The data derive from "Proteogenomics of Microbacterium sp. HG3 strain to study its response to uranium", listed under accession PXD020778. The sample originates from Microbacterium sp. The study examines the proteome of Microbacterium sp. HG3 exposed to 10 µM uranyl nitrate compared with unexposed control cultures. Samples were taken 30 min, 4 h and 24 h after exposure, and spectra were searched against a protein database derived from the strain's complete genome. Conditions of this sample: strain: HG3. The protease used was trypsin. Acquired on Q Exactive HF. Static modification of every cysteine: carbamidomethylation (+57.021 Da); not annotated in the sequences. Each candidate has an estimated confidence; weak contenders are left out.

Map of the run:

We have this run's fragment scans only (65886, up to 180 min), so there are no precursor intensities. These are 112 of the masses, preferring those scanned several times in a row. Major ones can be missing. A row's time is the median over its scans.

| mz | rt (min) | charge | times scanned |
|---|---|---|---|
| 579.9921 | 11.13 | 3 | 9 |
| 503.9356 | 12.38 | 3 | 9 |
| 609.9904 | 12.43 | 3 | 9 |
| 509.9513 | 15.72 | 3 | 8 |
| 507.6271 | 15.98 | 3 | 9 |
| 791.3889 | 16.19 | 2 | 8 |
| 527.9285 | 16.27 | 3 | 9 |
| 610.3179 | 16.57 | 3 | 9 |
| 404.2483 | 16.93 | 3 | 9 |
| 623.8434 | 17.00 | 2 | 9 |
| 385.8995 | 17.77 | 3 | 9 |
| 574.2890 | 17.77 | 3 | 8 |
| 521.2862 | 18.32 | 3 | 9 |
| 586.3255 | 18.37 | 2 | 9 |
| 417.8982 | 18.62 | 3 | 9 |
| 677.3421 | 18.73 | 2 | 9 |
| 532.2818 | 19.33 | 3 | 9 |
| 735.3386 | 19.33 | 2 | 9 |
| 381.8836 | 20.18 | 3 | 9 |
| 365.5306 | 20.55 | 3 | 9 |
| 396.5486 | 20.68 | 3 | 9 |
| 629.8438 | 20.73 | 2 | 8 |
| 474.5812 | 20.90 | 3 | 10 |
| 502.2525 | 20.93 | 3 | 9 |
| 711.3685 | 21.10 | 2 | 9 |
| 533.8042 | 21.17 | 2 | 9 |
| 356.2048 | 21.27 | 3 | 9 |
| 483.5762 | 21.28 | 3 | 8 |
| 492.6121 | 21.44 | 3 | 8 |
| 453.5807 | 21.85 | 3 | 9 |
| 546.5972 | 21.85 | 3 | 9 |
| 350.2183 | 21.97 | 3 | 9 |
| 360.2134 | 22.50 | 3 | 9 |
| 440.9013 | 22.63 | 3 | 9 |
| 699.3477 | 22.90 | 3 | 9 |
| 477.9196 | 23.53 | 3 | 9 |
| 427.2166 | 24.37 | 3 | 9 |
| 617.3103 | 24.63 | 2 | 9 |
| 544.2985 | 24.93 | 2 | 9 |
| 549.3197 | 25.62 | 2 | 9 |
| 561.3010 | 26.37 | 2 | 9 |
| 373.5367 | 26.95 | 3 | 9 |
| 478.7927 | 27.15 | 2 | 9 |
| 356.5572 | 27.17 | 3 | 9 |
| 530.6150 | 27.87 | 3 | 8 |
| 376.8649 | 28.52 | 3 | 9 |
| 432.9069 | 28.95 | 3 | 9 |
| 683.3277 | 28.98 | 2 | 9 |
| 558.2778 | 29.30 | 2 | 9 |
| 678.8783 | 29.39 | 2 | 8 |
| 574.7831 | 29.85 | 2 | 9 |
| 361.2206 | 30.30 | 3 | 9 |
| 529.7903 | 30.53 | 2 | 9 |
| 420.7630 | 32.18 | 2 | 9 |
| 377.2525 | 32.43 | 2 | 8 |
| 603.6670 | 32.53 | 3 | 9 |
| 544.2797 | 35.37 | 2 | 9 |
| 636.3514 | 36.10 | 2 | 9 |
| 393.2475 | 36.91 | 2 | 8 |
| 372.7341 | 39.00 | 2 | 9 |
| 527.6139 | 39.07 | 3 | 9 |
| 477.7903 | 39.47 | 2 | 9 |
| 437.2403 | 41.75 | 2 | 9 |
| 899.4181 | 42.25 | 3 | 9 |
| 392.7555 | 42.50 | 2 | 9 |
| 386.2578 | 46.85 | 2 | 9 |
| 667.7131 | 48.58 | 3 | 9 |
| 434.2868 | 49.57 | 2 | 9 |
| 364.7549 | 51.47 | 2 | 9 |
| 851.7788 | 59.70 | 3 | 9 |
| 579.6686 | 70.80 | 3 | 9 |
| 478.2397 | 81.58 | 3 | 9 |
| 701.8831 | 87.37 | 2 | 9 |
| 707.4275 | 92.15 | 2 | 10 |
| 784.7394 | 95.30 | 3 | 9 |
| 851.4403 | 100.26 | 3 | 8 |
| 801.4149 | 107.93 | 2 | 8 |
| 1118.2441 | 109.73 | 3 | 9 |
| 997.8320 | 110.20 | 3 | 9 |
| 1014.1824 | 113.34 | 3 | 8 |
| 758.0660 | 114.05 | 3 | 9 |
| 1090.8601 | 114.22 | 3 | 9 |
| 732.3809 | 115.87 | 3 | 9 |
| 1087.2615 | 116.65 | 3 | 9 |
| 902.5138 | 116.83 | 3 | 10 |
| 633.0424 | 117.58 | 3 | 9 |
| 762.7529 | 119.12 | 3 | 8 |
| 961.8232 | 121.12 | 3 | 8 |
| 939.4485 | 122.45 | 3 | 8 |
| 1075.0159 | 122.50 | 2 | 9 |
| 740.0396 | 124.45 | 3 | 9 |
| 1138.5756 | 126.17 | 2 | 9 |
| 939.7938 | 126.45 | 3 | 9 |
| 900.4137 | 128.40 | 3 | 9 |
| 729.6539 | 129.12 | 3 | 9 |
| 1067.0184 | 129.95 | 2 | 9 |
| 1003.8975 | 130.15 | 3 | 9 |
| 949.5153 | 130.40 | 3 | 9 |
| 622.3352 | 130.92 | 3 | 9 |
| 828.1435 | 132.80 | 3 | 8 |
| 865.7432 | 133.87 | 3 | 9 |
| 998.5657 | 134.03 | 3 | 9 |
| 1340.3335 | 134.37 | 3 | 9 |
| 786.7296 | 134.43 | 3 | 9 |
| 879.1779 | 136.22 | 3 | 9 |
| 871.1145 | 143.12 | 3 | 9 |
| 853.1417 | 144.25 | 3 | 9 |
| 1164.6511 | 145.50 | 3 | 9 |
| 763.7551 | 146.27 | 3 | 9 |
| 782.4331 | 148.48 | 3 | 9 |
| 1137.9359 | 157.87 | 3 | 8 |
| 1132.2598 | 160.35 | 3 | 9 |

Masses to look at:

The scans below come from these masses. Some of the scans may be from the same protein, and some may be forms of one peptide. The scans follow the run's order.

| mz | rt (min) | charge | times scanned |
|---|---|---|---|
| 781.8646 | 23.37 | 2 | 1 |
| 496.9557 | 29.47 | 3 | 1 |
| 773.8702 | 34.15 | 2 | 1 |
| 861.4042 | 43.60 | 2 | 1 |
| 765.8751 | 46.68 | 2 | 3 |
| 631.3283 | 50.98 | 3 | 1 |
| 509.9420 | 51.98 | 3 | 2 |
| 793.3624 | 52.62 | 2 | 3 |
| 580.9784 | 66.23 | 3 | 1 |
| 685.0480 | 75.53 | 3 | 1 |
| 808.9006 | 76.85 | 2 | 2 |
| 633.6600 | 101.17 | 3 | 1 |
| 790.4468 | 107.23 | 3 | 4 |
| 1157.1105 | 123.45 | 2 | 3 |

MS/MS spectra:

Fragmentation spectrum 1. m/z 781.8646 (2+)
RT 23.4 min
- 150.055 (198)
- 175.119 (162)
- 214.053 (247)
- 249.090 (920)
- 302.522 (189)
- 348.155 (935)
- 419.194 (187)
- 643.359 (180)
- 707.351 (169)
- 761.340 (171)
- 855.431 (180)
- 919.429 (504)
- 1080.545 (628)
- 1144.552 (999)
Matches:
1) TM(+15.99)VAPQPDGLGM(+15.99)SAR (0.90)
Assignments:
y1 175.119
y7 707.351
y9 919.429
y11 1144.552
b2 249.090
b3 348.155
b4 419.194
y9-CH4SO 855.431
y11-CH4SO 1080.545

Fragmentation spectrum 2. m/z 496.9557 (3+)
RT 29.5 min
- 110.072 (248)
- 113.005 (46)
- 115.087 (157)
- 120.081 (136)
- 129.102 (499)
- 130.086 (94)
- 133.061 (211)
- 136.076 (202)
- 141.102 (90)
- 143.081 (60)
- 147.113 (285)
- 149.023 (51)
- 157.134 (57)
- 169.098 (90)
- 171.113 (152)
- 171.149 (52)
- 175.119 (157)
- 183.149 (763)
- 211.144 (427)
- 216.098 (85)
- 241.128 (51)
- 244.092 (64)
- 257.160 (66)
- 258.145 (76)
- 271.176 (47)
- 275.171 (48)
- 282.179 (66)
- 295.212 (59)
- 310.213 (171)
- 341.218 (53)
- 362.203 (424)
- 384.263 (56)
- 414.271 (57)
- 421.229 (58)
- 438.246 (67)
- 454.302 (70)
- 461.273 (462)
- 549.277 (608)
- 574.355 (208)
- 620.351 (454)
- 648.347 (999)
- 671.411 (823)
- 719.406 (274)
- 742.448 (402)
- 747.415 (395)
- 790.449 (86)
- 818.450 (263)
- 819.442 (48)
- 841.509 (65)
Matches:
1) TRYQVVAPIVSQK (0.99)
Protein: UvrABC system protein A (uvrA, A0AAJ5VDV8, Microbacterium maritypicum)
Assignments:
y1 147.113
y2 275.171
y3 362.203
y4 461.273
y5 574.355
y6 671.411
y7 742.448
y8 841.509
b4 549.277
b5 648.347
b6 747.415
b7 818.450
y1-H2O 129.102
y1-NH3 130.086
y2-H2O 257.160
y2-NH3 258.145
b2-NH3 241.128
a5 620.351
internal AP-CO 141.102
internal AP 169.098
internal VA 171.113
internal PI-CO 183.149
internal PI 211.144
internal SQ 216.098
internal API 282.179
internal PIV 310.213
Imm-Y 136.076

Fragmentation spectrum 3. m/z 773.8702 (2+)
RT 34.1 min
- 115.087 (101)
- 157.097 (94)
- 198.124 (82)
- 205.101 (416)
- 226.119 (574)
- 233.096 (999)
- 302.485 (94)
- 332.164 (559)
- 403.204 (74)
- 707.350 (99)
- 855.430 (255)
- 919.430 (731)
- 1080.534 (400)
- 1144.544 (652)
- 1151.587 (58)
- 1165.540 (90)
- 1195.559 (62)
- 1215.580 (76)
Compared with scan 1, the neutral mass is about 15.99 Da lighter. Recurring here: scan 1's y7, y9 and y11. Moved by the same mass: scan 1's b2 to 233.096, b3 to 332.164, b4 to 403.204.
Matches:
1) TMVAPQPDGLGM(+15.99)SAR (0.90)
Assignments:
y7 707.350
y9 919.430
y11 1144.544
y12 1215.580
b2 233.096
b3 332.164
b4 403.204
y9-CH4SO 855.430
y12-CH4SO 1151.587
a2 205.101
internal PQ-CO 198.124
internal PQ 226.119

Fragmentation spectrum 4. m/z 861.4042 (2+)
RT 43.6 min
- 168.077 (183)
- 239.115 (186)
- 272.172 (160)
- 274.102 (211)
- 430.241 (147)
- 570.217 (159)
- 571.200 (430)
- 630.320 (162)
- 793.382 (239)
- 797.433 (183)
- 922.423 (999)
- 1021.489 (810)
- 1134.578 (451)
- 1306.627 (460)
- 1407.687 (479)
Matches:
1) QGETGDLVEYEAGTPR (0.99)
Protein: Membrane protein (MLI01_15050, A0A4Y4B865, Microbacterium maritypicum)
Assignments:
y2 272.172
y4 430.241
y6 630.320
y7 793.382
y8 922.423
y9 1021.489
y10 1134.578
y12 1306.627
y13 1407.687
b2-H2O 168.077
b6-H2O 570.217
b6-NH3 571.200
internal TGD 274.102

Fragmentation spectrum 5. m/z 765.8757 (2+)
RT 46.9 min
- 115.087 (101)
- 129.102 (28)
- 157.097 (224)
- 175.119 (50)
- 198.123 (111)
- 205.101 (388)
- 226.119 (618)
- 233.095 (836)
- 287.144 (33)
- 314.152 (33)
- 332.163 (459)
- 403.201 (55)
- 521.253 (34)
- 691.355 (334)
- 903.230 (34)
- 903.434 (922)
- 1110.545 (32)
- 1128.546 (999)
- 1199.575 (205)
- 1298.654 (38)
Compared with scan 3, this peptide measures about 15.99 Da lighter. Shared peaks include scan 3's b2, b3 and b4. Shifted by that mass: scan 3's y7 to 691.355, y9 to 903.434, y11 to 1128.546, y12 to 1199.575.
Matches:
1) TMVAPQPDGLGMSAR (0.99)
Assignments:
y1 175.119
y5 521.253
y7 691.355
y9 903.434
y11 1128.546
y12 1199.575
y13 1298.654
b2 233.095
b3 332.163
b4 403.201
y11-H2O 1110.545
b3-H2O 314.152
a2 205.101
internal PQ-CO 198.123
internal PQ 226.119

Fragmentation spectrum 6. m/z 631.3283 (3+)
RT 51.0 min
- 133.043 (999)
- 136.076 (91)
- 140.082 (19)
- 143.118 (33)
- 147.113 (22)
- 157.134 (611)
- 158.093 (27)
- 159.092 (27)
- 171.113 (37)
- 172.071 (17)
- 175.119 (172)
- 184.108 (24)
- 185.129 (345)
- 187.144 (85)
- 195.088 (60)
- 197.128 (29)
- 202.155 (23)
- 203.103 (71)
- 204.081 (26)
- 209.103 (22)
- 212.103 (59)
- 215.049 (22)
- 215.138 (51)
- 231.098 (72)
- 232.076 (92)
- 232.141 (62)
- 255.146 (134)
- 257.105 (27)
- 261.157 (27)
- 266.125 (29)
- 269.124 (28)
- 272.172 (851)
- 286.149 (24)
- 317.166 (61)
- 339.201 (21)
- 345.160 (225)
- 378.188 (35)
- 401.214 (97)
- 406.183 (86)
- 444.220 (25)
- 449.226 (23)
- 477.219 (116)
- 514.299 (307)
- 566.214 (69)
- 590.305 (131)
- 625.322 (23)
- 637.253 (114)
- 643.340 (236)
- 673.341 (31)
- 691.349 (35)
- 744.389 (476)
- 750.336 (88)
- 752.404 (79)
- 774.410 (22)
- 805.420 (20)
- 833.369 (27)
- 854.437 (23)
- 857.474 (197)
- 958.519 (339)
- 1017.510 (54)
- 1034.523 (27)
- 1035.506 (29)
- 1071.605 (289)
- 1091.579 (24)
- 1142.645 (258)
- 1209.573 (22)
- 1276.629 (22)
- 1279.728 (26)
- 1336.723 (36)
Matches:
1) LACPNGHALTLTEIEPR (0.99)
Protein: UvrABC system protein A (uvrA, A0AAJ5VDV8, Microbacterium maritypicum)
Assignments:
y1 175.119
y2 272.172
y3 401.214
y4 514.299
y5 643.340
y6 744.389
y7 857.474
y8 958.519
y9 1071.605
y10 1142.645
y12 1336.723
y14²⁺ 774.410
b2 185.129
b3 345.160
b7 750.336
b10 1035.506
b12²⁺ 625.322
y1-NH3 158.093
y2-NH3 255.146
a2 157.134
a3 317.166
internal NG 172.071
internal PN-CO 184.108
internal LT-CO 187.144
internal GH 195.088
internal LT-H2O 197.128
internal TE-CO 203.103
internal AC-CO 204.081
internal HA 209.103
internal PN 212.103
internal LT 215.138
internal TE 231.098
internal AC 232.076
internal GHA 266.125
internal PNG 269.124
internal PNGH 406.183
internal PNGHA 477.219
internal PNGHAL 590.305
Imm-C(cam) 133.043

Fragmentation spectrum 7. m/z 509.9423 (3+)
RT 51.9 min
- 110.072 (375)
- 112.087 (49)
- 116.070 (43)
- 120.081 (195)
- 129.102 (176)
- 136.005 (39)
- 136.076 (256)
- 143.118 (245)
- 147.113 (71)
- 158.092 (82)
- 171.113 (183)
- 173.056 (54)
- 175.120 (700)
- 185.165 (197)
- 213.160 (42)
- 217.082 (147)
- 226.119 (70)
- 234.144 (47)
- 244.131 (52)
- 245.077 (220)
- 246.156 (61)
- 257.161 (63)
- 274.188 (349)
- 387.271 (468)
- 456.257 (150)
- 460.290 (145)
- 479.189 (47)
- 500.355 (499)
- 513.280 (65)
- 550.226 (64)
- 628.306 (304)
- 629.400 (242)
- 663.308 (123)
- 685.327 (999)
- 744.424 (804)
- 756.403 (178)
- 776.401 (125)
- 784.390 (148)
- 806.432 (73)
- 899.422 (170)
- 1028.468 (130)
Matches:
1) ARLDGDGVDELIVR (0.99)
Protein: Membrane protein (MLI01_15050, A0A4Y4B865, Microbacterium maritypicum)
Assignments:
y1 175.120
y2 274.188
y3 387.271
y4 500.355
y5 629.400
y6 744.424
b4 456.257
b5 513.280
b6 628.306
b7 685.327
b8 784.390
b9 899.422
b10 1028.468
y1-NH3 158.092
y2-NH3 257.161
a8 756.403
internal DG 173.056
internal IV-CO 185.165
internal IV 213.160
internal DE-CO 217.082
internal DE 245.077
Imm-R-NH3 112.087

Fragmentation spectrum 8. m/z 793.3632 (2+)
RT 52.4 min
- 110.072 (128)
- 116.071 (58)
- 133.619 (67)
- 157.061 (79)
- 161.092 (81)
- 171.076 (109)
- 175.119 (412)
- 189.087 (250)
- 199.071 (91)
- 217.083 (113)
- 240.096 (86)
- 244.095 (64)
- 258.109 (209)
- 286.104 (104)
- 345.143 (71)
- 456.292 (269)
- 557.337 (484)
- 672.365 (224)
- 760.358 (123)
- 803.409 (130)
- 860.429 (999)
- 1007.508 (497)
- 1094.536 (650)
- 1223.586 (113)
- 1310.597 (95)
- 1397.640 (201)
Matches:
1) TSSSESFGMDTPLAR (0.99)
Assignments:
y1 175.119
y4 456.292
y5 557.337
y6 672.365
y7 803.409
y8 860.429
y9 1007.508
y10 1094.536
y11 1223.586
y12 1310.597
y13 1397.640
b2 189.087
b2-H2O 171.076
b3-H2O 258.109
b4-H2O 345.143
a2 161.092
internal SE-H2O 199.071
internal SE 217.083

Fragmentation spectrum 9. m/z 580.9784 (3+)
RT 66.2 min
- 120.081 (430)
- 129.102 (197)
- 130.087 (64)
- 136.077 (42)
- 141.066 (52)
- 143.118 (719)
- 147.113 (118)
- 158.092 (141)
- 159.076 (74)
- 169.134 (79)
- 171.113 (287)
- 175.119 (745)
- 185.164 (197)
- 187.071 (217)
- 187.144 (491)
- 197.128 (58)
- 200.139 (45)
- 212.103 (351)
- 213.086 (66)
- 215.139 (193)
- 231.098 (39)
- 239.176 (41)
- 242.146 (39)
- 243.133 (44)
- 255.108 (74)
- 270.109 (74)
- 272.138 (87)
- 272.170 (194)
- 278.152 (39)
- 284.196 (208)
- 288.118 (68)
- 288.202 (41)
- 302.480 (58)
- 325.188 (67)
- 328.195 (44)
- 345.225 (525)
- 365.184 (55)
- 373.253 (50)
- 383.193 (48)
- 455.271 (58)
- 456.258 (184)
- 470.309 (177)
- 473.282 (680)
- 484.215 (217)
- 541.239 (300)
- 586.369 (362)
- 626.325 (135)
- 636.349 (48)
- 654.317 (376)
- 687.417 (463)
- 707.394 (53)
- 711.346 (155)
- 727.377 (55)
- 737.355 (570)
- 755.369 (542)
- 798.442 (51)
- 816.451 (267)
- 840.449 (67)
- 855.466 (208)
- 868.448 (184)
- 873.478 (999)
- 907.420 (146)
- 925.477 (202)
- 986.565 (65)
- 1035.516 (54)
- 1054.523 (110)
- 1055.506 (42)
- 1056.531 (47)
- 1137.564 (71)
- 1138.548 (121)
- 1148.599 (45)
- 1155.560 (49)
Matches:
1) DRPDGLTLGETIQGLR (0.99)
Assignments:
y1 175.119
y2 288.202
y3 345.225
y4 473.282
y5 586.369
y6 687.417
y7 816.451
y8 873.478
y9 986.565
b2 272.138
b4 484.215
b5 541.239
b6 654.317
b7 755.369
b8 868.448
b9 925.477
b10 1054.523
b11 1155.560
b14²⁺ 727.377
y1-NH3 158.092
y3-NH3 328.195
y4-H2O 455.271
y4-NH3 456.258
y7-H2O 798.442
y8-H2O 855.466
b2-NH3 255.108
b7-H2O 737.355
b11-H2O 1137.564
b11-NH3 1138.548
b12-NH3²⁺ 626.325
internal GE-CO 159.076
internal GE 187.071
internal LT-CO 187.144
internal LT-H2O 197.128
internal PD 213.086
internal LT 215.139
internal ET 231.098
internal PDG 270.109
internal GET 288.118
internal PDGL 383.193
Another precursor seems to contribute: GLLVPNIKDAQDLSMK/3 at m/z 581.32, with y1 147.113, b2 171.113, y2 278.152, b3 284.196, y3 365.184, y8 907.420, y9 1035.516, y10 1148.599

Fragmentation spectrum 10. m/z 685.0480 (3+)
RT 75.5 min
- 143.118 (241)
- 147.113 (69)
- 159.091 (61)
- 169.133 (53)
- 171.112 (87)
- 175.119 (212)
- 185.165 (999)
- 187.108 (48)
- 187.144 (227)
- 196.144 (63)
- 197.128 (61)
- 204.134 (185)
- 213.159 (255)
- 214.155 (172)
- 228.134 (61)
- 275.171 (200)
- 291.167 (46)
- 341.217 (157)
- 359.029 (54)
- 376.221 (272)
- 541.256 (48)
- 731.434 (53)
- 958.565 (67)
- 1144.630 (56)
Matches: not identified

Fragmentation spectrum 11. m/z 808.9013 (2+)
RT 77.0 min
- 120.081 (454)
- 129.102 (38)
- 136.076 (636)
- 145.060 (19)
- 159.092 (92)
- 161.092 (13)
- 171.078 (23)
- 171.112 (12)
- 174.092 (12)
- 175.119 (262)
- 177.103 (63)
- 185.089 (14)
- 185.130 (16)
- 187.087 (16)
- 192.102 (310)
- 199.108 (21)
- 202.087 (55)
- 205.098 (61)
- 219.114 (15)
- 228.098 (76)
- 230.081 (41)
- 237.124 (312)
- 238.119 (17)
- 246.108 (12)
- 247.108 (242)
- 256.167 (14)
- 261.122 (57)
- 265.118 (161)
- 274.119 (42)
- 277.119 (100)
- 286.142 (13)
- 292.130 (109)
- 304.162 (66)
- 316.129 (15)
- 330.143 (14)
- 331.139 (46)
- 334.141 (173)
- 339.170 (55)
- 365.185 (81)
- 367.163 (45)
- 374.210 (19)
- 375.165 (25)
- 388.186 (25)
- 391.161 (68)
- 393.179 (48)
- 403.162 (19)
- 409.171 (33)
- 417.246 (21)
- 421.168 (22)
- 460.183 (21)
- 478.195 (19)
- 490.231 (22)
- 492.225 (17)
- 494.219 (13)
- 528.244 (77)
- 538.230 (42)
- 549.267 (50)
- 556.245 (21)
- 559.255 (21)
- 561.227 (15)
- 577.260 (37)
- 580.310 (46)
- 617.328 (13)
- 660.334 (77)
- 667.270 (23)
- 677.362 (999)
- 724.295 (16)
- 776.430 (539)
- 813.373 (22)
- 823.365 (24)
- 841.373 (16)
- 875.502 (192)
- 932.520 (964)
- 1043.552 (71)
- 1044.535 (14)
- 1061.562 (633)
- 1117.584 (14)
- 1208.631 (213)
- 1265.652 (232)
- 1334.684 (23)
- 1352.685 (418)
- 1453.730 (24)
Matches:
1) YTSGFEGVVPYIER (0.99)
Protein: UvrABC system protein A (uvrA, A0AAJ5VDV8, Microbacterium maritypicum)
Assignments:
y1 175.119
y2 304.162
y3 417.246
y4 580.310
y5 677.362
y6 776.430
y7 875.502
y8 932.520
y9 1061.562
y10 1208.631
y11 1265.652
y12 1352.685
y13 1453.730
b2 265.118
b4 409.171
b5 556.245
b8 841.373
y5-NH3 660.334
y9-H2O 1043.552
y9-NH3 1044.535
y12-H2O 1334.684
b2-H2O 247.108
b3-H2O 334.141
b4-H2O 391.161
b5-H2O 538.230
b6-H2O 667.270
b7-H2O 724.295
b8-H2O 823.365
a2 237.124
a5 528.244
a8 813.373
internal SG 145.060
internal GF-CO 177.103
internal GF 205.098
internal TSG-H2O 228.098
internal TSG 246.108
internal GVV 256.167
internal PY 261.122
internal SGF-H2O 274.119
internal FE 277.119
internal EGV 286.142
internal SGF 292.130
internal PYI 374.210
internal TSGF 393.179
Imm-F 120.081
Imm-Y 136.076

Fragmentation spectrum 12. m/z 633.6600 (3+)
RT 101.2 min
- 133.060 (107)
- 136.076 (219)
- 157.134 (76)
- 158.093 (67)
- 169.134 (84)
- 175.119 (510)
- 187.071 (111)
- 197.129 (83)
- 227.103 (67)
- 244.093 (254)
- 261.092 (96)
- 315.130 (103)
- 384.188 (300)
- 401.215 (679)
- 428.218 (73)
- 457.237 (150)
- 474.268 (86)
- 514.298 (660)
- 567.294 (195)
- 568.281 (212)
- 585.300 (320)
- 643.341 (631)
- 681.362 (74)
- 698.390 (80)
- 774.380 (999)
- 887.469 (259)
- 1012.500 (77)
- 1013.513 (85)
Matches:
1) QTVQQIADQLMELPER (0.99)
Protein: UvrABC system protein A (uvrA, A0AAJ5VDV8, Microbacterium maritypicum)
Assignments:
y1 175.119
y3 401.215
y4 514.298
y5 643.341
y6 774.380
y7 887.469
b4 457.237
b5 585.300
b6 698.390
b9 1012.500
y1-NH3 158.093
y3-NH3 384.188
b5-H2O 567.294
b6-NH3 681.362
internal AD 187.071
internal PE 227.103
internal DQ 244.093
internal ME 261.092
internal ADQ 315.130

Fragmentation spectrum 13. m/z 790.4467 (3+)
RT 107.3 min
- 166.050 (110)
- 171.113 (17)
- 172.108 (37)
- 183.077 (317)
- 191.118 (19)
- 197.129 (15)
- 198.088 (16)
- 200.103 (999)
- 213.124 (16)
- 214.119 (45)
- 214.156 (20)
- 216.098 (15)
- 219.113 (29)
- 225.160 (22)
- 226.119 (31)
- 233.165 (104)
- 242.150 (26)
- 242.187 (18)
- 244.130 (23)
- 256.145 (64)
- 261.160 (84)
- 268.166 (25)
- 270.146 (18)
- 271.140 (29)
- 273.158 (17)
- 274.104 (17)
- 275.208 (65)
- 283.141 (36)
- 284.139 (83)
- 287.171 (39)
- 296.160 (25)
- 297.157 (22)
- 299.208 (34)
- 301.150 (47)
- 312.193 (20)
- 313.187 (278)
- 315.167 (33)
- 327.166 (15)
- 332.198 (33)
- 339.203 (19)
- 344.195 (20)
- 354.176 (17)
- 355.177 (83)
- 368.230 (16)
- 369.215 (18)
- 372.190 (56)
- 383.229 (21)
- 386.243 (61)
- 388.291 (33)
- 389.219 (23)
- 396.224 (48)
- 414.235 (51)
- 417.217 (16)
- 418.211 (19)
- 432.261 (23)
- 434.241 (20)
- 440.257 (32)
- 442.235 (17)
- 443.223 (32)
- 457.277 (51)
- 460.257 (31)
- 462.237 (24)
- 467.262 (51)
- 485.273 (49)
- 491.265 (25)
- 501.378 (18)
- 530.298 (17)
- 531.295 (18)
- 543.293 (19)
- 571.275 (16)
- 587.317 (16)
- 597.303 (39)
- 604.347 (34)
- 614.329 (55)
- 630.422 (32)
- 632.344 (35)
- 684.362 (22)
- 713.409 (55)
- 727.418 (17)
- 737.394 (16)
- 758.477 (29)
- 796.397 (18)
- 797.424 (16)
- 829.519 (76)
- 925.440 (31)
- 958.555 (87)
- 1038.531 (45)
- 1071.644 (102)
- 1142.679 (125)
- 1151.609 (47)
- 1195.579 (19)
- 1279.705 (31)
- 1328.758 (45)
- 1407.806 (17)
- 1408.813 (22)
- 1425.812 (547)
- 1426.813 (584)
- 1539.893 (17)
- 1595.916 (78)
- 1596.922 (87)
Matches:
1) AQLFASGVGLPWALEAQELLKK (0.99)
Assignments:
y2 275.208
y3 388.291
y4 501.378
y5 630.422
y6 758.477
y7 829.519
y8 958.555
y9 1071.644
y10 1142.679
y11 1328.758
y12 1425.812
y12²⁺ 713.409
y14 1595.916
b2 200.103
b3 313.187
b4 460.257
b5 531.295
y12-H2O 1407.806
b2-NH3 183.077
b3-NH3 296.160
a2 172.108
a4 432.261
internal GL 171.113
internal FA-CO 191.118
internal ASG-H2O 198.088
internal GVG 214.119
internal QL-CO 214.156
internal ASG 216.098
internal FA 219.113
internal SGV-H2O 226.119
internal LF-CO 233.165
internal QL 242.150
internal LK 242.187
internal SGV 244.130
internal PW-CO 256.145
internal LF 261.160
internal GLP 268.166
internal PW 284.139
internal SGVG 301.150
internal ASGV 315.167
internal LFA 332.198
internal PWA 355.177
internal QLF 389.219
internal PWALE 597.303
y12-H2O iso1 1408.813
y12 iso1 1426.813
y14 iso1 1596.922

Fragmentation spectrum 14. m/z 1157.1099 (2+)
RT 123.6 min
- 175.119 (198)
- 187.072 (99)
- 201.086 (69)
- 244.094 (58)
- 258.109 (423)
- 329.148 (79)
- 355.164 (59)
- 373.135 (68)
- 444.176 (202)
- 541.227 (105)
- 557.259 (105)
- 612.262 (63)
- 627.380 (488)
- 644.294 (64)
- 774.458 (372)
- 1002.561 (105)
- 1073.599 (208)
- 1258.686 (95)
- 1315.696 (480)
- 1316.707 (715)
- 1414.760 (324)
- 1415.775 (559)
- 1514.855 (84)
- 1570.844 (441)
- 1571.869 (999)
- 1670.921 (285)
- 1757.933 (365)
Matches:
1) DAGEALSVGVVGNAAEVFPELLR (0.99)
Assignments:
y1 175.119
y5 627.380
y6 774.458
y8 1002.561
y9 1073.599
y11 1258.686
y12 1315.696
y13 1414.760
y15 1570.844
b2 187.072
b3 244.094
b4 373.135
b5 444.176
b6 557.259
b7 644.294
internal EA 201.086
internal AGE 258.109
internal AGEA 329.148
y12 iso1 1316.707

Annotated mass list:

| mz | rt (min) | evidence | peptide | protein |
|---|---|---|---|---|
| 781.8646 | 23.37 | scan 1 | TM(+15.99)VAPQPDGLGM(+15.99)SAR | - |
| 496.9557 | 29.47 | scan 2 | TRYQVVAPIVSQK | uvrA |
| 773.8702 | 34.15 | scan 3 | TMVAPQPDGLGM(+15.99)SAR | - |
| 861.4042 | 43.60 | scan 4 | QGETGDLVEYEAGTPR | Membrane protein (A0A4Y4B865) |
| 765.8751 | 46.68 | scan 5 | TMVAPQPDGLGMSAR | - |
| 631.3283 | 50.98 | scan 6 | LACPNGHALTLTEIEPR | uvrA |
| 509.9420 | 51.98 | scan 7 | ARLDGDGVDELIVR | Membrane protein (A0A4Y4B865) |
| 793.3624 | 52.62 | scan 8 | TSSSESFGMDTPLAR | - |
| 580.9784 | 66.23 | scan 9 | DRPDGLTLGETIQGLR | - |
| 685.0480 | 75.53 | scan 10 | unlabelled | - |
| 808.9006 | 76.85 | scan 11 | YTSGFEGVVPYIER | uvrA |
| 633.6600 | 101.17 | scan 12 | QTVQQIADQLMELPER | uvrA |
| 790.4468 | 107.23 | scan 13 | AQLFASGVGLPWALEAQELLKK | - |
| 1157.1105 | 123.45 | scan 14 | DAGEALSVGVVGNAAEVFPELLR | - |

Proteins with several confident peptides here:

- Scans 2, 6, 11 and 12: 4 peptides of UvrABC system protein A (uvrA, A0AAJ5VDV8, Microbacterium maritypicum). These scans cover residues 138-166, 260-276 and 383-396 of its 962 residues.
- Scans 4 and 7: 2 peptides of Membrane protein (MLI01_15050, A0A4Y4B865, Microbacterium maritypicum). These scans cover residues 23-36 and 311-326 of its 330 residues.